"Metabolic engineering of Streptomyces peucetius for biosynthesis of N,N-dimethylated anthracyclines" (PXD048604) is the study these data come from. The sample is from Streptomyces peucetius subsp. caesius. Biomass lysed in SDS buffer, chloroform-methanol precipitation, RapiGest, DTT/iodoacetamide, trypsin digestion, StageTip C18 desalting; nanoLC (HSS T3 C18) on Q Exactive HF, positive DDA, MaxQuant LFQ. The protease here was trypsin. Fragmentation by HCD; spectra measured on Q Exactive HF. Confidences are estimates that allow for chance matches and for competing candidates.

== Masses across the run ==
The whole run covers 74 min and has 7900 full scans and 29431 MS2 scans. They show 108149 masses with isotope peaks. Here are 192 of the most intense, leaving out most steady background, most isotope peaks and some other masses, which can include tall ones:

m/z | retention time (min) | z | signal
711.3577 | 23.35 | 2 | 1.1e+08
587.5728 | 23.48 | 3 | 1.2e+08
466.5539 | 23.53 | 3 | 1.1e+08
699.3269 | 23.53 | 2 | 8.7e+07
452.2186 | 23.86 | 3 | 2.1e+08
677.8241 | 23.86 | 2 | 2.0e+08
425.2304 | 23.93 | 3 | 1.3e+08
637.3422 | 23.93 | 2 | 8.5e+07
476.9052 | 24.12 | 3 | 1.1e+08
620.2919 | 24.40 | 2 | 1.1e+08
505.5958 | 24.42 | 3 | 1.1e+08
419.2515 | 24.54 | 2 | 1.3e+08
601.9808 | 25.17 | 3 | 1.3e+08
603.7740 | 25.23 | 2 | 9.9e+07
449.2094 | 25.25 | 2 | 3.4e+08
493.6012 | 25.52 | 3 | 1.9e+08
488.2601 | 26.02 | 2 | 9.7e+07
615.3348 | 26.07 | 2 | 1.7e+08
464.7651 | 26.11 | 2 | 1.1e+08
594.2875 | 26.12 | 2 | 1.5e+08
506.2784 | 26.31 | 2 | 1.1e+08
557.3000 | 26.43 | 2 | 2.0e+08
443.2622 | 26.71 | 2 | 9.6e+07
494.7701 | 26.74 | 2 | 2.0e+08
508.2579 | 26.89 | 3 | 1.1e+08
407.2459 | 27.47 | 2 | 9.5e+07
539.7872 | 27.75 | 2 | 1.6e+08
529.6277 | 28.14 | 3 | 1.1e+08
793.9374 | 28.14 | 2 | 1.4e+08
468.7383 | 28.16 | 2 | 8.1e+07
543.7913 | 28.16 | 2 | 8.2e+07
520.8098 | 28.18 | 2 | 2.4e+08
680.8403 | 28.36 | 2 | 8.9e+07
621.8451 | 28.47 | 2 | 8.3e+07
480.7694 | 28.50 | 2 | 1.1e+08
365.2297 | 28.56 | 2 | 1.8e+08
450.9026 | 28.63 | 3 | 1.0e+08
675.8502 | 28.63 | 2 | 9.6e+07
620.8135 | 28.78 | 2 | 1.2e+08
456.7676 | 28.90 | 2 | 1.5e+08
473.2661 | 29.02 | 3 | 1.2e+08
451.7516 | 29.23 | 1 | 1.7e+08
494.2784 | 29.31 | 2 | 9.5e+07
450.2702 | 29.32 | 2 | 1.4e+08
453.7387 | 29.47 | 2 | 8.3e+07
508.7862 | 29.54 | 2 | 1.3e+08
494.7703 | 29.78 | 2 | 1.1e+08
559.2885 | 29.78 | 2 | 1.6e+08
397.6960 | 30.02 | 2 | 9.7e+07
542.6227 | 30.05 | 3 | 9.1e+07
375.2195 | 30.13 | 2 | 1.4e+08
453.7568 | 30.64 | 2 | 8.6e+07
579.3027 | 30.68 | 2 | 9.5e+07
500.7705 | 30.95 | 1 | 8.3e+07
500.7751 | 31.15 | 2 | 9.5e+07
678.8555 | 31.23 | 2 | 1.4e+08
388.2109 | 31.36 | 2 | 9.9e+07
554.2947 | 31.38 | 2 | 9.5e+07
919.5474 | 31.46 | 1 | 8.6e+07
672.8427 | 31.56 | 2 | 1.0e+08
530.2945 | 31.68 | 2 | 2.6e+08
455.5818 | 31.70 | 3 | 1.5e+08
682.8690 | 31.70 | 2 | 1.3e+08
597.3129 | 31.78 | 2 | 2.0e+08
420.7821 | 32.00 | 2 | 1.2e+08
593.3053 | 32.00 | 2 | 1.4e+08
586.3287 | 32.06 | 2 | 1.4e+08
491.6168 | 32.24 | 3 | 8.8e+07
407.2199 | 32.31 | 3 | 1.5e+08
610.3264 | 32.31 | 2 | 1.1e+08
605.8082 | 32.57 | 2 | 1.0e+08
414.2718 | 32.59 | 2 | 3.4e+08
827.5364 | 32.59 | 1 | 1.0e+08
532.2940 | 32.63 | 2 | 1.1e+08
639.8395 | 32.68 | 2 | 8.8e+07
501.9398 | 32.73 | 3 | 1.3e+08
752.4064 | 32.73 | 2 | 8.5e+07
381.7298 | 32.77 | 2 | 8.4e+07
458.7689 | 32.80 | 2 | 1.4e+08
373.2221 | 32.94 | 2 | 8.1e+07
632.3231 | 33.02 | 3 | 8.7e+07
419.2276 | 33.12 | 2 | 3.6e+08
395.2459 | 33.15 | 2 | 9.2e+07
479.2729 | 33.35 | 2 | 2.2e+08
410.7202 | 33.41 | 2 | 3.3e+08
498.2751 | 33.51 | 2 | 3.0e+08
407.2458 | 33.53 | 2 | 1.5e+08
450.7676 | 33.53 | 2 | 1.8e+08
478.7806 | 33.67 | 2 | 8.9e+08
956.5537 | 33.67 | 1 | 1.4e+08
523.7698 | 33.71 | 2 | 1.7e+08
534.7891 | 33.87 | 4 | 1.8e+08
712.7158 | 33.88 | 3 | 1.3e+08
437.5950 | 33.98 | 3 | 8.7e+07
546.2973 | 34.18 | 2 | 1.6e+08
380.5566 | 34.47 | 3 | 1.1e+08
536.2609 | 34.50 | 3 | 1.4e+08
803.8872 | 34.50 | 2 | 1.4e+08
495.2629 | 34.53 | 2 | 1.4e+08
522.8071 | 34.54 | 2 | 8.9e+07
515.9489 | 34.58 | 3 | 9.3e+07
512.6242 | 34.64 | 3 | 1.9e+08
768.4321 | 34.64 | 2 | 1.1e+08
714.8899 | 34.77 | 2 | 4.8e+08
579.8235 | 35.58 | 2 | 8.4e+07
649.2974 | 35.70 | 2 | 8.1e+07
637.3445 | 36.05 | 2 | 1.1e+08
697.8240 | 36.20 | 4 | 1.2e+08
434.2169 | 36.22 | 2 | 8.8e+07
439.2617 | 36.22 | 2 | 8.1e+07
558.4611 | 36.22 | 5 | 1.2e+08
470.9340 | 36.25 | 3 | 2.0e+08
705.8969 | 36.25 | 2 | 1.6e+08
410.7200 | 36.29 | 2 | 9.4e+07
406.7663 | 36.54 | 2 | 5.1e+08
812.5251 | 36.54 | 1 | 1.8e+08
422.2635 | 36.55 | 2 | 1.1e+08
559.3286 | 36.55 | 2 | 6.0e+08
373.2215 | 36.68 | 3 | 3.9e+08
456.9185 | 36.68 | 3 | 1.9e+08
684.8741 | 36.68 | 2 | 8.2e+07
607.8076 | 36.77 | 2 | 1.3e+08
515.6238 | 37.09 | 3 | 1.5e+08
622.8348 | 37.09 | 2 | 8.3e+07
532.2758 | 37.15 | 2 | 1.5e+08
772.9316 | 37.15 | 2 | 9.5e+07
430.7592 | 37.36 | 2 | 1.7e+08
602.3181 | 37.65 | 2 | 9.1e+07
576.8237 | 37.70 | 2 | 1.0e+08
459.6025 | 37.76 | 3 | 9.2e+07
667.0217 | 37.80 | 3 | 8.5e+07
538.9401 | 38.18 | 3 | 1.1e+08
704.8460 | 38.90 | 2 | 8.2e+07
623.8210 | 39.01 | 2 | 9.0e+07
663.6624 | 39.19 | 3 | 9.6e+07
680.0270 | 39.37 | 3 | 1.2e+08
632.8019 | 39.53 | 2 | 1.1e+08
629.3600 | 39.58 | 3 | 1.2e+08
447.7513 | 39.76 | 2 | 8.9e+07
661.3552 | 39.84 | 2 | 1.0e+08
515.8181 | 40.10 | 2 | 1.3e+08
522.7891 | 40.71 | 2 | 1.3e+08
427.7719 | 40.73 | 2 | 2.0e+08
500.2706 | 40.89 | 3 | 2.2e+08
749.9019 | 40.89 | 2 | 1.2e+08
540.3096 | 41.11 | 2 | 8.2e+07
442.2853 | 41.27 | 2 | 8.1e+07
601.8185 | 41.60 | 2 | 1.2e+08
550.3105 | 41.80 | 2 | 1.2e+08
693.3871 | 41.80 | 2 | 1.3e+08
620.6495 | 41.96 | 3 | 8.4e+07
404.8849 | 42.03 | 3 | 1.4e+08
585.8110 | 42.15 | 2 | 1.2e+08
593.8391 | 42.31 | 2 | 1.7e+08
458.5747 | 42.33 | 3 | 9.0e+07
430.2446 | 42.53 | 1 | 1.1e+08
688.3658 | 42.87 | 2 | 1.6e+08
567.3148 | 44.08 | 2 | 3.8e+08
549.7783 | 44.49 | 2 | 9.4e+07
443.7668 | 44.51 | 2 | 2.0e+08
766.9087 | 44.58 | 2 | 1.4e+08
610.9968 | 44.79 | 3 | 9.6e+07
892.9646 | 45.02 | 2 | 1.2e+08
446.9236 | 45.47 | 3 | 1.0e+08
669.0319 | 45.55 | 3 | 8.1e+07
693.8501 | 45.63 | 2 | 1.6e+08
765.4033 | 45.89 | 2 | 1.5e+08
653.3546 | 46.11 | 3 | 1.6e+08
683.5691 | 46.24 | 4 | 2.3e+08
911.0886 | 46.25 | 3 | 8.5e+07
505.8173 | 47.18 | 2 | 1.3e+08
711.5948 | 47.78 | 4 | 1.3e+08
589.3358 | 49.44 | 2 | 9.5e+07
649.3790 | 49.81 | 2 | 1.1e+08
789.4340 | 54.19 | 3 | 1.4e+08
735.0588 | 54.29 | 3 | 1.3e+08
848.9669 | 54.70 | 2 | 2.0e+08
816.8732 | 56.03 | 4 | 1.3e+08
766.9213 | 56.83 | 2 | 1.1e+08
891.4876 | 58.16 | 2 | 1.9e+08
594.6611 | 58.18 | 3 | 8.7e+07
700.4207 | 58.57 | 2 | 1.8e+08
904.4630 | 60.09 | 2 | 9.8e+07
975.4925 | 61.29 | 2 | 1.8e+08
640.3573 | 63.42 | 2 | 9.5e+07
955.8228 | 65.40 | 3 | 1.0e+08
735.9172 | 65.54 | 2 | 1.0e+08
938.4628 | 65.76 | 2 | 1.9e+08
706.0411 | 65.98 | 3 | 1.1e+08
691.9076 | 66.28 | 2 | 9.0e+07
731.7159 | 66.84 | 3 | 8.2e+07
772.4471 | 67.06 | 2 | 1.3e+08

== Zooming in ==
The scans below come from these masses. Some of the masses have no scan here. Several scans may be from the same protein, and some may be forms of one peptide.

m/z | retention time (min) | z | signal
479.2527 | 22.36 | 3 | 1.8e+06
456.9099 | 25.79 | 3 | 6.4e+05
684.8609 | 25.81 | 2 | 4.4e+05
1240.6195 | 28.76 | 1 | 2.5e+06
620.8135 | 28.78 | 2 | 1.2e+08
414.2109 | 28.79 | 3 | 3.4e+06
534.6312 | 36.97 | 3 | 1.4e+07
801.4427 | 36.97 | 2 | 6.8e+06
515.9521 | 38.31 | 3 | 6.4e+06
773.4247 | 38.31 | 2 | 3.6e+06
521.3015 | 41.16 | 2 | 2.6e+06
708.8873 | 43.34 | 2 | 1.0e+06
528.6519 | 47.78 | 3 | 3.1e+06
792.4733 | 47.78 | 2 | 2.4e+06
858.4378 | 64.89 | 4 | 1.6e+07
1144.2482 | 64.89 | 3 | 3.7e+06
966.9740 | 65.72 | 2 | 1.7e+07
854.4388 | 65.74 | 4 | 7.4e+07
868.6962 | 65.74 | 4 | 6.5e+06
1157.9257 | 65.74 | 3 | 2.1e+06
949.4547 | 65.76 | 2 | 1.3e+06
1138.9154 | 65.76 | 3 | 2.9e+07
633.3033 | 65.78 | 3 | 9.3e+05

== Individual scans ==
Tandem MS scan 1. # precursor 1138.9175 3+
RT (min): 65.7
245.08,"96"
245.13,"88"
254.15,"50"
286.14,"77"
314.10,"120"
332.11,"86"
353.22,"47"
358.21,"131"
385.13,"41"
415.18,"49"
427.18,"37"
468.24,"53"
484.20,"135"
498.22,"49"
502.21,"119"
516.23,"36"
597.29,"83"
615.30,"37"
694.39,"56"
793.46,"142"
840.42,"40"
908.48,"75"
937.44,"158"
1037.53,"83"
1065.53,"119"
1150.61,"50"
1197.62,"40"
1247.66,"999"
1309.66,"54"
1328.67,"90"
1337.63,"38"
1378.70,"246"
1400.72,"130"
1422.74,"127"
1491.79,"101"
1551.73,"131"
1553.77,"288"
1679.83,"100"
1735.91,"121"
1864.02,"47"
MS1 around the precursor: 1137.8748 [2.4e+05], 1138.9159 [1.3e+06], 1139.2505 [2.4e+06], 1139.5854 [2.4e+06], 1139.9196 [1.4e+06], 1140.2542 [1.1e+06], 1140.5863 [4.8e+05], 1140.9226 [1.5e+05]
Plausible peptides: {"AVDESIPQPERDVDKPFLMPIEDVFTITGR": "firm, 99%"}
Peak labels: y11 (1247.66), y12 (1378.70), y7 (793.46), b5-H2O (484.20), b14 (1551.73), internal-PFL (358.21), y24++ (1400.72), y15 (1735.91), internal-DES-H2O (314.10), b5 (502.21), y13 (1491.79), b15 (1679.83), internal-DE (245.08), internal-PF (245.13), internal-DES (332.11), b6-H2O (597.29), y9 (1037.53), b3 (286.14), y8 (908.48), y6 (694.39), y10 (1150.61), b4 (415.18), y16 (1864.02), b8 (840.42), b12 (1337.63), b6 (615.30)

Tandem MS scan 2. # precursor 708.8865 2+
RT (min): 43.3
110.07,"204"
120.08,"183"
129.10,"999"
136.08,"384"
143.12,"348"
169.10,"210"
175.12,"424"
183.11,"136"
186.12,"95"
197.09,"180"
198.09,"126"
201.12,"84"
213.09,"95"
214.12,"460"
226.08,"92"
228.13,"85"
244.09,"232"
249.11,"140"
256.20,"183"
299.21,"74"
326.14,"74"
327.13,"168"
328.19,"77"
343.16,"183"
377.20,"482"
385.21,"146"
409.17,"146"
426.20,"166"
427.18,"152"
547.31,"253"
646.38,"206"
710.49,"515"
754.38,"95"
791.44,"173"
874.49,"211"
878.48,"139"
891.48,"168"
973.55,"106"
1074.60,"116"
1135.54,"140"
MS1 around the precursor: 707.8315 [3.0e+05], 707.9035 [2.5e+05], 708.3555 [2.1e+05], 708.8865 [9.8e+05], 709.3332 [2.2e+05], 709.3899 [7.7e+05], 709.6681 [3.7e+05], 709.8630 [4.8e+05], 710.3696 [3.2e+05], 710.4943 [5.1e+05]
Plausible peptides: {"VNETVDIVGIKTE": "firm, 99%"}
Peak labels: y3 (377.20), b2 (214.12), y5 (547.31), y8 (874.49), y6 (646.38), b3 (343.16), b2-NH3 (197.09), b4-H2O (426.20), b4-NH3 (427.18), internal-DIVG (385.21), y2 (249.11), y10 (1074.60), y9 (973.55), a2 (186.12), internal-VDI (328.19), internal-GIK (299.21), b3-NH3 (326.14)

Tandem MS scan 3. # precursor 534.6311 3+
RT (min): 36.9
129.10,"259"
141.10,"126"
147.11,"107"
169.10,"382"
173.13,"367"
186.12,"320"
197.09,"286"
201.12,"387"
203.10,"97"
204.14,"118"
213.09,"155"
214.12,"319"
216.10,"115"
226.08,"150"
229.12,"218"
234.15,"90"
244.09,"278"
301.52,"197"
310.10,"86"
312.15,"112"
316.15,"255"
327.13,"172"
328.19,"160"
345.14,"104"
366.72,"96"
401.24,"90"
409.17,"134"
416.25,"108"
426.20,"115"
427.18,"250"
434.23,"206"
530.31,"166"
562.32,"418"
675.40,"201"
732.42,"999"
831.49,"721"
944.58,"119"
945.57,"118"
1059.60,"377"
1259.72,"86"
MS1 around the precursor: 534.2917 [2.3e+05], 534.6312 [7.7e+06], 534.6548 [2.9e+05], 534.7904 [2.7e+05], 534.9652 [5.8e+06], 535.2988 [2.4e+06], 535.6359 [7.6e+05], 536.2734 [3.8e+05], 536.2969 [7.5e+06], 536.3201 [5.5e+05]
Plausible peptides: {"VNETVDIVGIKTE(cam)K": "tentative, 45%", "VNETVDIVGIKTEK(cam)": "speculative, 20%"}
Peak labels (first sequence): y6 (732.42), y7 (831.49), y4 (562.32), internal-TV (201.12), y9 (1059.60), internal-TV-CO (173.13), a2 (186.12), b2 (214.12), b2-NH3 (197.09), internal-NE (244.09), y1-H2O (129.10), y2-NH3 (316.15), b4-NH3 (427.18), internal-DI (229.12), y3 (434.23), internal-NET-H2O (327.13), y9++ (530.31), internal-VDI (328.19), internal-NE-H2O (226.08), y8 (944.58), b4-H2O (426.20), internal-NE-CO (216.10), y7++ (416.25), y1 (147.11), internal-NET (345.14), y6++ (366.72), y11 (1259.72)

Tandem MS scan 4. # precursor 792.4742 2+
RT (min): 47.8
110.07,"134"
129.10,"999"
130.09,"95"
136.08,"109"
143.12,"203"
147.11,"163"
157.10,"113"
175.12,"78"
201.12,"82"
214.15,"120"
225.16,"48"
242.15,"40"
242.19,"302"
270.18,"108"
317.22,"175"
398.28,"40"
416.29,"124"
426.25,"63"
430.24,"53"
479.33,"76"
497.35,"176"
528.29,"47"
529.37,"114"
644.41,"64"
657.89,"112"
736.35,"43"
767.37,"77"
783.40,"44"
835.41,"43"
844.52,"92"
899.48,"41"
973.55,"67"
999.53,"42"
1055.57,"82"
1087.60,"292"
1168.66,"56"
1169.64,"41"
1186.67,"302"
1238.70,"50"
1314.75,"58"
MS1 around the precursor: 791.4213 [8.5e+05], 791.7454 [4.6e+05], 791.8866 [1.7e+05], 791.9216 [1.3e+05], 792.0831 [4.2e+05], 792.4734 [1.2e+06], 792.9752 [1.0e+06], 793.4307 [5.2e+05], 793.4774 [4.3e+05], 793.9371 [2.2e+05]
Plausible peptides: {"GVLKVNETVDIVGIK": "firm, 99%"}
Peak labels: a2 (129.10), a3 (242.19), y11 (1186.67), y10 (1087.60), b5 (497.35), y3 (317.22), y1 (147.11), y4 (416.29), y5 (529.37), b2 (157.10), y12++ (657.89), b3 (270.18), y1-NH3 (130.09), b10 (1055.57), internal-TV (201.12), b5-H2O (479.33), y9 (973.55), b11 (1168.66), b10++ (528.29), y11-NH3 (1169.64), b4 (398.28)

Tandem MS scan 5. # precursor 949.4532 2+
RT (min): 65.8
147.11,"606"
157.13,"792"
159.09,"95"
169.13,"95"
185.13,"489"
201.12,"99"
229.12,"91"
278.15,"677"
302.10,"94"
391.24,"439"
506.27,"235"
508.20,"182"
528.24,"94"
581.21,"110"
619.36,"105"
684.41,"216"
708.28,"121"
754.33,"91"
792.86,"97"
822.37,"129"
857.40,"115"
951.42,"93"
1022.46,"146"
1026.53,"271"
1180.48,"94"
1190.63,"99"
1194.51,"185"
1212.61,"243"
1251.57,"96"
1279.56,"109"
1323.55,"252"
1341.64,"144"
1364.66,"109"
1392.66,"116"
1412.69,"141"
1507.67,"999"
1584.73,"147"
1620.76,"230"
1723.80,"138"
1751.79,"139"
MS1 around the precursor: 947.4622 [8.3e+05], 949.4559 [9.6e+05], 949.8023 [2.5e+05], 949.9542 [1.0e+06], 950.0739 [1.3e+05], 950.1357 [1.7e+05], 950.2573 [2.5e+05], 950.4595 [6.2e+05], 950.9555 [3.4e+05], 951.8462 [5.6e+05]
Plausible peptides: {"ALEGDAEWGQTVLDLMK, carrying a sodium ion in place of a proton (+21.982 Da) at an undetermined site": "good, 90%"}
Peak labels: b14 (1507.67), a2 (157.13), y2 (278.15), y1 (147.11), b2 (185.13), y3 (391.24), y4 (506.27), b15 (1620.76), y14 (1584.73), y11 (1341.64), y12 (1412.69), b16 (1751.79), a16 (1723.80), b7 (708.28), b13 (1392.66), y15++ (857.40), b12 (1279.56), y5 (619.36), internal-TV (201.12), y10 (1190.63), y14++ (792.86), a12 (1251.57), imm. W (159.09), b11 (1180.48), internal-EGD (302.10), internal-LD (229.12)

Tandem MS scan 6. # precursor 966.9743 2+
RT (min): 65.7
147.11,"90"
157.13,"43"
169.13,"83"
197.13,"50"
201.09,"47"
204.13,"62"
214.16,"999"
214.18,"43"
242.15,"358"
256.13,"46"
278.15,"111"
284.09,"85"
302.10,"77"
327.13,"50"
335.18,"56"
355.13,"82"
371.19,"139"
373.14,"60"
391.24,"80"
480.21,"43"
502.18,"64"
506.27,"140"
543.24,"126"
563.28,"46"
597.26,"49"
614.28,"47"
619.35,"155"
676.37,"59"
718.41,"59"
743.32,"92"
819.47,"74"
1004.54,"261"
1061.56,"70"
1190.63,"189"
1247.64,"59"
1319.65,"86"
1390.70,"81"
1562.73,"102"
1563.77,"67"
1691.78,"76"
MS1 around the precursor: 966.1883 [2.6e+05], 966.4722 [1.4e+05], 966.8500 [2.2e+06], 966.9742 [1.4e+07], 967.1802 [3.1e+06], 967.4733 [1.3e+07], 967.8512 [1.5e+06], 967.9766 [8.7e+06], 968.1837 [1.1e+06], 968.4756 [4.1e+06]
Against scan 5, this peptide measures about 35.04 Da heavier. Recurring here: that scan's y1, y2, y3, y4, y5 and y10. Shifted by that mass: scan 5's b7 to 743.32.
Plausible peptides: {"(cam)-ALEGDAEWGQTVLDLMK": "fair, 70%"}
Peak labels: a2 (214.16), b2 (242.15), y9 (1004.54), y10 (1190.63), y5 (619.35), y4 (506.27), b3 (371.19), b5 (543.24), y2 (278.15), y14 (1562.73), b7 (743.32), y1 (147.11), y11 (1319.65), internal-EGD-H2O (284.09), y12 (1390.70), y3 (391.24), internal-EGD (302.10), y15 (1691.78), y7 (819.47), internal-EGDA (373.14), y6 (718.41), b6 (614.28), internal-AE (201.09)

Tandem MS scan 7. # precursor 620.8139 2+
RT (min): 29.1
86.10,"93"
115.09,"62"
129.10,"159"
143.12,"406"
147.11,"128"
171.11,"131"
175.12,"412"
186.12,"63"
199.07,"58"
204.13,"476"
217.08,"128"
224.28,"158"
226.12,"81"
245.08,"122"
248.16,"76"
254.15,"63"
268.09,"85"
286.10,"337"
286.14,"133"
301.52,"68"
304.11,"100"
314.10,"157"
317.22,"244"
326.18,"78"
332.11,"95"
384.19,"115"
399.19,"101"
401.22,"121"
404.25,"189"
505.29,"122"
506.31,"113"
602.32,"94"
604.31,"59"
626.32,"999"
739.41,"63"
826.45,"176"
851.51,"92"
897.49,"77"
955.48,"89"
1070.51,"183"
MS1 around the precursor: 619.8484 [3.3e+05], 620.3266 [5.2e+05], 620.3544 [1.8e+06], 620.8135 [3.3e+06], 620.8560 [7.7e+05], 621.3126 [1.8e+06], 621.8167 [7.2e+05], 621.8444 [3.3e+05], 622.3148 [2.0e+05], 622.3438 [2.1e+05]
Plausible peptides: {"AVDESIPQPER": "firm, 99%"}
Peak labels: y5 (626.32), y1 (175.12), a2 (143.12), y9 (1070.51), y7 (826.45), internal-DES-H2O (314.10), b3 (286.14), b2 (171.11), internal-ES (217.08), internal-DE (245.08), y3 (401.22), y3-NH3 (384.19), internal-DES (332.11), imm. L/I (86.10), y8 (955.48), internal-PQ (226.12), y6 (739.41), internal-ES-H2O (199.07)

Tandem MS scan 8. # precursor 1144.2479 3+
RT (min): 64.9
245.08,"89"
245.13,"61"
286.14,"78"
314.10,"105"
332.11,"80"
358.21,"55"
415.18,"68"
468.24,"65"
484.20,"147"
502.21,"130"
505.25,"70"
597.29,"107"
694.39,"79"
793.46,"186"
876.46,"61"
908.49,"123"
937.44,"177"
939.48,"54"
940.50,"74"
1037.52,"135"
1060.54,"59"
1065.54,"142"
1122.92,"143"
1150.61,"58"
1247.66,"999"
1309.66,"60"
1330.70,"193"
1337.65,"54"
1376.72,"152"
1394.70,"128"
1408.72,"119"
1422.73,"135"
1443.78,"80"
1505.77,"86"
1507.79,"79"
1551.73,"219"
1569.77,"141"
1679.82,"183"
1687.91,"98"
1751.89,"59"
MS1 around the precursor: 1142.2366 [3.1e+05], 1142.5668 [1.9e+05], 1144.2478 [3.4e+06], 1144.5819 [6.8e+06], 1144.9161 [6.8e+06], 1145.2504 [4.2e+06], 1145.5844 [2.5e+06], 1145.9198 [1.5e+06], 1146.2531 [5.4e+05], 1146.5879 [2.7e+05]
Relative to scan 1, this peptide measures about 15.99 Da heavier. The peaks in common include that scan's b14, b15, y6, y7, y8, y9, y10 and y11. Shifted by that mass, divided by the ion's charge: that scan's y12 to 1394.70, y13 to 1507.79, y15 to 1751.89, y24++ to 1408.72.
Plausible peptides: {"AVDESIPQPERDVDKPFLM(ox)PIEDVFTITGR": "firm, 99%"}
Peak labels: y11 (1247.66), b14 (1551.73), y12-CH4SO (1330.70), y7 (793.46), b15 (1679.82), y24-CH4SO++ (1376.72), b5-H2O (484.20), precursor-CH4SO+++ (1122.92), y9 (1037.52), b5 (502.21), y12 (1394.70), y8 (908.49), y24++ (1408.72), b6-H2O (597.29), internal-DES-H2O (314.10), y15-CH4SO (1687.91), internal-DE (245.08), y13-CH4SO (1443.78), internal-DES (332.11), y13 (1507.79), y6 (694.39), b3 (286.14), y16++ (940.50), internal-PFLM(ox) (505.25), b4 (415.18), y15++ (876.46), internal-PF (245.13), y15 (1751.89), y10 (1150.61), internal-PFL (358.21), b12 (1337.65)

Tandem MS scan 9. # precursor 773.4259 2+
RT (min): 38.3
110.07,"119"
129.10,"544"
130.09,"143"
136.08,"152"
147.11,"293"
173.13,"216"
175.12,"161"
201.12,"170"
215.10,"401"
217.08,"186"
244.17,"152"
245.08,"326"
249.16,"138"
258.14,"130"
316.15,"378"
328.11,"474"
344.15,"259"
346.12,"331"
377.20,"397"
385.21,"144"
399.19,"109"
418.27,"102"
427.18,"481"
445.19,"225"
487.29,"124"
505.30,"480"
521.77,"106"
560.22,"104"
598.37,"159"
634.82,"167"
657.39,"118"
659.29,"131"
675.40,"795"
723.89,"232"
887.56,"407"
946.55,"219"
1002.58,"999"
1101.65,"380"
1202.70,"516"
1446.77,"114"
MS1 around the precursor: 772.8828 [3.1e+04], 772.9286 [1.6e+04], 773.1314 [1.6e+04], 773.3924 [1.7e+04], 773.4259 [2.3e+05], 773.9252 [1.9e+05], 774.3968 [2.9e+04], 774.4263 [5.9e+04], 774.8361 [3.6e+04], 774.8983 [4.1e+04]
Plausible peptides: {"VN(deam)ETVDIVGIKTEK": "firm, 99%"}
Peak labels: y9 (1002.58), y6 (675.40), y1-H2O (129.10), y11 (1202.70), b4-H2O (427.18), y4 (505.30), internal-N(deam)ET-H2O (328.11), y8 (887.56), b2 (215.10), y3 (377.20), y10 (1101.65), a3 (316.15), internal-N(deam)ET (346.12), internal-N(deam)E (245.08), y1 (147.11), b3 (344.15), y13++ (723.89), b4 (445.19), internal-TV-CO (173.13), internal-N(deam)E-CO (217.08), internal-TV (201.12), internal-DIVG (385.21), y1-NH3 (130.09), b6 (659.29), y2-H2O (258.14), y4-H2O (487.29), y6-H2O (657.39), y13 (1446.77)

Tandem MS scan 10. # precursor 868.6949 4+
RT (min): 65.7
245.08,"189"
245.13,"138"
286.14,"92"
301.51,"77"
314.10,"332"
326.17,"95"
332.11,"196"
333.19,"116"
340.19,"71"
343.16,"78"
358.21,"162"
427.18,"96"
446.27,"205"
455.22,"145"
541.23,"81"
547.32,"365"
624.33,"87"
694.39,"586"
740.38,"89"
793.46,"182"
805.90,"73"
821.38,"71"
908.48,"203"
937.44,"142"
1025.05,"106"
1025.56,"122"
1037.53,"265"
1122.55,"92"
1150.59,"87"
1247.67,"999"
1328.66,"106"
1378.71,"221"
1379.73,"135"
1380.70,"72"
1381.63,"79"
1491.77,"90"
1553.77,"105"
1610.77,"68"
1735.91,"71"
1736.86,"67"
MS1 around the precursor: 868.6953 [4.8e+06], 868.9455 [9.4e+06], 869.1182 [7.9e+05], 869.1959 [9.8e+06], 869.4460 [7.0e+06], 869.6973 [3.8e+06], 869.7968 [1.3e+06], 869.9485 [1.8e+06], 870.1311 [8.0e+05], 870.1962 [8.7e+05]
Plausible peptides: {"(cam)-AVDESIPQPERDVDKPFLMPIEDVFTITGR": "speculative, 30%"}
Peak labels: y11 (1247.67), y6 (694.39), y5 (547.32), internal-DES-H2O (314.10), y9 (1037.53), y12 (1378.71), y4 (446.27), y8 (908.48), internal-DES (332.11), internal-DE (245.08), y7 (793.46), internal-PFL (358.21), internal-PIED (455.22), internal-PF (245.13), y3 (333.19), y11++ (624.33), b5-H2O (541.23), b3 (343.16), y15 (1735.91), internal-PIE (340.19), b15 (1736.86)

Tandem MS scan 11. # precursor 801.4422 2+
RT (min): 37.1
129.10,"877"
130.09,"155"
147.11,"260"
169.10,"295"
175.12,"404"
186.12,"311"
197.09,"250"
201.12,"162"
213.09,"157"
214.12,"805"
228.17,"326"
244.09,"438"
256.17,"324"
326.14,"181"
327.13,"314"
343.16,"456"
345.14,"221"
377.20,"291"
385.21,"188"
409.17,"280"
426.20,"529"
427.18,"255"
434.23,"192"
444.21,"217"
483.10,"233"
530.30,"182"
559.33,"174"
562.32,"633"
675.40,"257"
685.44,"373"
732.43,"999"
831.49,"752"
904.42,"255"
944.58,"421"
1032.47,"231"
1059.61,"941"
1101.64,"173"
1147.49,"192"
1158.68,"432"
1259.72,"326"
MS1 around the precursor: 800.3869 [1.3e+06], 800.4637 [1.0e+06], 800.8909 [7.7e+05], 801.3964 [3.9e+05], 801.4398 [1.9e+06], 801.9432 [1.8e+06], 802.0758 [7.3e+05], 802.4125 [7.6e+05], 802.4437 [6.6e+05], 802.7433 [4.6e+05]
Against scan 2, the neutral mass is about 185.11 Da heavier. The peaks in common include scan 2's b2 and b3. Shifted by that mass: scan 2's y3 to 562.32 (y4 here), y5 to 732.43 (y6 here), y6 to 831.49 (y7 here), y8 to 1059.61 (y9 here), y9 to 1158.68 (y10 here).
Plausible peptides: {"VNETVDIVGIK(cam)TEK": "tentative, 60%", "VNETVDIVGIKTE(cam)K": "speculative, 15%"}
Peak labels (first sequence): y6 (732.43), y9 (1059.61), y1-H2O (129.10), b2 (214.12), y7 (831.49), y4 (562.32), b4-H2O (426.20), b3 (343.16), internal-NE (244.09), y10 (1158.68), y8 (944.58), y11 (1259.72), internal-NET-H2O (327.13), a2 (186.12), y3 (377.20), y1 (147.11), y5 (675.40), b4-NH3 (427.18), b2-NH3 (197.09), internal-NET (345.14), b4 (444.21), internal-DIVG (385.21), y9++ (530.30), b3-NH3 (326.14), internal-TV (201.12), y1-NH3 (130.09)

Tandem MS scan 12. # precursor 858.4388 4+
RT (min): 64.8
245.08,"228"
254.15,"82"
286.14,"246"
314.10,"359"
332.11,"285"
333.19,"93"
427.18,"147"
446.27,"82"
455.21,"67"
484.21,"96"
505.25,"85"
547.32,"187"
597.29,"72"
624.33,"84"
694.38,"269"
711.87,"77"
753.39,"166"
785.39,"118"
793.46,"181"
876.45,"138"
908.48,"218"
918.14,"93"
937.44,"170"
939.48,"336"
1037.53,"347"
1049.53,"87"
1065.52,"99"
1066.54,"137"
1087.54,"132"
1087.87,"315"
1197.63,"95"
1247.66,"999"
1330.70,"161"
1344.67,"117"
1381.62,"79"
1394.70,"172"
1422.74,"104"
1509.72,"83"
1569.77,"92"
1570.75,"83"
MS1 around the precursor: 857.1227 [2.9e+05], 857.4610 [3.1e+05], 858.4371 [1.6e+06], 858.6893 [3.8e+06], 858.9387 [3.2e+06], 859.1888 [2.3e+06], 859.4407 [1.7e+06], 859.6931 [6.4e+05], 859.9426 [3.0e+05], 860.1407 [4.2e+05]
Same neutral mass as scan 8, in a different charge state and at about the same time. Recurring here: that scan's b3, y6, y7, y8, y9, y11, y12 and y15++.
Plausible peptides: {"AVDESIPQPERDVDKPFLM(ox)PIEDVFTITGR": "good, 90%"}
Peak labels: y11 (1247.66), internal-DES-H2O (314.10), y9 (1037.53), y24+++ (939.48), y28+++ isotope (1087.87), internal-DES (332.11), y6 (694.38), b3 (286.14), internal-DE (245.08), y8 (908.48), y5 (547.32), y7 (793.46), y12 (1394.70), y12-CH4SO (1330.70), y15++ (876.45), y28+++ (1087.54), b5-H2O (484.21), y3 (333.19), internal-PFLM(ox) (505.25), y11++ (624.33), y4 (446.27), b6-H2O (597.29), internal-PIED (455.21)

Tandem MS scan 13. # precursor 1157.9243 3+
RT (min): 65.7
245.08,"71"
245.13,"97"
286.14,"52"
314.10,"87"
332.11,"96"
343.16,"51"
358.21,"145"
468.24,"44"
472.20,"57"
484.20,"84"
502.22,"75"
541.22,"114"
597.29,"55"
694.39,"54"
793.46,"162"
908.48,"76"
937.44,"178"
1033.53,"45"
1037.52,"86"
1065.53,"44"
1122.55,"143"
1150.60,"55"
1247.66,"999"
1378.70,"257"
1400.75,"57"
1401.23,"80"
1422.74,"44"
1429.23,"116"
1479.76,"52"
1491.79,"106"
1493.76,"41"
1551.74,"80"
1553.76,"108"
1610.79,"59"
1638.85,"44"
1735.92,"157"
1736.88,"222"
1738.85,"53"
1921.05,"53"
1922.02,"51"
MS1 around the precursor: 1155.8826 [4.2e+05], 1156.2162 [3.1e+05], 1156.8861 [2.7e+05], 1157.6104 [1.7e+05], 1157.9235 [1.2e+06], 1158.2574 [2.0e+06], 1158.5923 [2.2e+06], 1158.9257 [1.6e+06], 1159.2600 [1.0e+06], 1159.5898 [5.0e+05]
Plausible peptides: {"AVDESIPQPERDVDK(cam)PFLMPIEDVFTITGR": "speculative, 35%"}
Peak labels: y11 (1247.66), y12 (1378.70), y7 (793.46), y15 (1735.92), internal-PFL (358.21), y24++ (1429.23), y13 (1491.79), internal-PF (245.13), internal-DES (332.11), internal-DES-H2O (314.10), y9 (1037.52), b5-H2O (484.20), b14 (1551.74), y8 (908.48), b5 (502.22), internal-DE (245.08), b6-H2O (597.29), y10 (1150.60), y6 (694.39), y16 (1921.05), b3 (286.14), y14 (1638.85)

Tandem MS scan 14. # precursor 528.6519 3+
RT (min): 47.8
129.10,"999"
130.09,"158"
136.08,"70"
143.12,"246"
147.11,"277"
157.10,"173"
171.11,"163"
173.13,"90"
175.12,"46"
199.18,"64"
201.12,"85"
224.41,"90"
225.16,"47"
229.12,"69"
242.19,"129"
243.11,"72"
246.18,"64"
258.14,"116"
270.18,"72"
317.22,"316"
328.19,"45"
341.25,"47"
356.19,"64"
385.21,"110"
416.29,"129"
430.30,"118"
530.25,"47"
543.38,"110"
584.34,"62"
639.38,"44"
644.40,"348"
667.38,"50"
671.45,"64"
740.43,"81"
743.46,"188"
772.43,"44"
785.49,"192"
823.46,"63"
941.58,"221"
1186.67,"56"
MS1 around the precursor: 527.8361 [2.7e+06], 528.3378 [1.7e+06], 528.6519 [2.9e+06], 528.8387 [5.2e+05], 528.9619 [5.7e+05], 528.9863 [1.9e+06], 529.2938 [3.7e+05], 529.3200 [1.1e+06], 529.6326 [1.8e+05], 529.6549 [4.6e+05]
Same neutral mass as scan 4, at another charge and at about the same time. The peaks in common include that scan's b2, b3, y1, y3, y4 and y11.
Plausible peptides: {"GVLKVNETVDIVGIK": "firm, 99%"}
Peak labels: a2 (129.10), y6 (644.40), y3 (317.22), y1 (147.11), internal-GI-CO (143.12), y7 (743.46), b2 (157.10), internal-GI (171.11), y1-NH3 (130.09), y4 (416.29), a3 (242.19), internal-DIVG (385.21), internal-TV-CO (173.13), internal-TV (201.12), b7 (740.43), b3 (270.18), internal-DI (229.12), b8-H2O (823.46), y11 (1186.67), internal-VLK (341.25), internal-VDI (328.19)

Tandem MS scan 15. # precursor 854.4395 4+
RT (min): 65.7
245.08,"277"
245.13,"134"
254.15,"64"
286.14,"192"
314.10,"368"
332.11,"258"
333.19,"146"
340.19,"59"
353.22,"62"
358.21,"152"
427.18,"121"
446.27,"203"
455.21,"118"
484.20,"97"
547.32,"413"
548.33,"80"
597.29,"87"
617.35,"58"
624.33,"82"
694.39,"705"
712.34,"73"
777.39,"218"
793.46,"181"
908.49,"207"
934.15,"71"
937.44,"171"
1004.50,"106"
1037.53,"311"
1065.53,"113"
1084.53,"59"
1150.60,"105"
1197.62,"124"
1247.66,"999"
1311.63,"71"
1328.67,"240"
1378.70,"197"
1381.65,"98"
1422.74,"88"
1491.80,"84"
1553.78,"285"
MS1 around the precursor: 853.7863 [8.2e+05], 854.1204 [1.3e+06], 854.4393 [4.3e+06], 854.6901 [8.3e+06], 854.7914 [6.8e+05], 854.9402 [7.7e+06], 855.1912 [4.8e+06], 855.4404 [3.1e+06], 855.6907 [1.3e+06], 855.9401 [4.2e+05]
The same neutral mass as scan 1, at another charge and at about the same time. Recurring here: scan 1's b3, y6, y7, y8, y9, y10, y11 and y12.
Plausible peptides: {"AVDESIPQPERDVDKPFLMPIEDVFTITGR": "good, 90%"}
Peak labels: y11 (1247.66), y6 (694.39), y5 (547.32), internal-DES-H2O (314.10), y9 (1037.53), internal-DE (245.08), internal-DES (332.11), y8 (908.49), y4 (446.27), y12 (1378.70), b3 (286.14), y7 (793.46), internal-PFL (358.21), y3 (333.19), internal-PF (245.13), y10 (1150.60), b5-H2O (484.20), b6-H2O (597.29), y11++ (624.33), y24+++ (934.15), b23++ (1311.63), b19++ (1084.53), internal-PIE (340.19)

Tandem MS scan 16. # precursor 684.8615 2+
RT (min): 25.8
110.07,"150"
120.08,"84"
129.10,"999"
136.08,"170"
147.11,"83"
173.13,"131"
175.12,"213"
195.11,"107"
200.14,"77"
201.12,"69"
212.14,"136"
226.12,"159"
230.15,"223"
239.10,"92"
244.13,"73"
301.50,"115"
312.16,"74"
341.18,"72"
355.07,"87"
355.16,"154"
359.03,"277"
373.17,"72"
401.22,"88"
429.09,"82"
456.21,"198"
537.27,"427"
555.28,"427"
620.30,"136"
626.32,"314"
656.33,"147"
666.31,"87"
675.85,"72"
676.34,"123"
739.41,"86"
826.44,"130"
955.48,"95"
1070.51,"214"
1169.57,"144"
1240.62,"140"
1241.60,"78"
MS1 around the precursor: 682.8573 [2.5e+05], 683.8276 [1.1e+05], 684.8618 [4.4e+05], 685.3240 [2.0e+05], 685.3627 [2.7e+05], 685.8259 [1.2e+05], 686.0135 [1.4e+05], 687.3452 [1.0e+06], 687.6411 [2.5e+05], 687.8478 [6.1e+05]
Compared with scan 7, the neutral mass is about 128.10 Da heavier. The peaks in common include scan 7's y1, y3, y5, y6, y7, y8 and y9.
Plausible peptides: {"KAVDESIPQPER": "firm, 99%"}
Peak labels: y5 (626.32), y9 (1070.51), y1 (175.12), internal-QPE (355.16), y10 (1169.57), y11 (1240.62), y7 (826.44), precursor-NH3++ (676.34), y8 (955.48), y3 (401.22), y6 (739.41), b2 (200.14), precursor-H2O++ (675.85)

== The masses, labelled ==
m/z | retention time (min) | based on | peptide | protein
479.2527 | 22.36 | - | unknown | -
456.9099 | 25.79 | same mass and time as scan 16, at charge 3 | KAVDESIPQPER | tuf
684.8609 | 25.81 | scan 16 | KAVDESIPQPER | tuf
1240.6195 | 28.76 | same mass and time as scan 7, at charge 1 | AVDESIPQPER | tuf
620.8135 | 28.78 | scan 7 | AVDESIPQPER | tuf
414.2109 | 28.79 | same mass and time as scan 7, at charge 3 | AVDESIPQPER | tuf
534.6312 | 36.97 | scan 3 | VNETVDIVGIKTE(cam)K (only a guess) | tuf, if the peptide is right
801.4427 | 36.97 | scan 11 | VNETVDIVGIK(cam)TEK (uncertain) | tuf, if the peptide is right
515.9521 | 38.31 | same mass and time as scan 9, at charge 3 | VN(deam)ETVDIVGIKTEK | tuf
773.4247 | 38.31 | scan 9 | VN(deam)ETVDIVGIKTEK | tuf
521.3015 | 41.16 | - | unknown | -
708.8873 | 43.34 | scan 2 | VNETVDIVGIKTE | tuf
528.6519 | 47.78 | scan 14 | GVLKVNETVDIVGIK | tuf
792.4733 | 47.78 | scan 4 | GVLKVNETVDIVGIK | tuf
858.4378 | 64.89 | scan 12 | AVDESIPQPERDVDKPFLM(ox)PIEDVFTITGR | tuf
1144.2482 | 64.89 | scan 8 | AVDESIPQPERDVDKPFLM(ox)PIEDVFTITGR | tuf
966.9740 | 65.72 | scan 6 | (cam)-ALEGDAEWGQTVLDLMK (uncertain) | tuf, if the peptide is right
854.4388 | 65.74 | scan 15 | AVDESIPQPERDVDKPFLMPIEDVFTITGR | tuf
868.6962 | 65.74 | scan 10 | (cam)-AVDESIPQPERDVDKPFLMPIEDVFTITGR (only a guess) | tuf, if the peptide is right
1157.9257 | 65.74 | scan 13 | AVDESIPQPERDVDK(cam)PFLMPIEDVFTITGR (only a guess) | tuf, if the peptide is right
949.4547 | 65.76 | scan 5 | ALEGDAEWGQTVLDLMK, carrying a sodium ion in place of a proton (+21.982 Da) at an undetermined site | tuf
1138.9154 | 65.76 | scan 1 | AVDESIPQPERDVDKPFLMPIEDVFTITGR | tuf
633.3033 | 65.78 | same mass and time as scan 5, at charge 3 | ALEGDAEWGQTVLDLMK plus a sodium ion in place of a proton (+21.982 Da), site not determined | tuf

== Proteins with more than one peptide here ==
- Scans 1, 2, 4, 5, 7, 8, 9, 12, 14, 15 and 16: 7 peptides of Elongation factor Tu (tuf, A0ABY6ICY7). These scans cover residues 180-226 and 237-254 of its 397 residues. Scans 3, 6, 10, 11 and 13 may belong here too.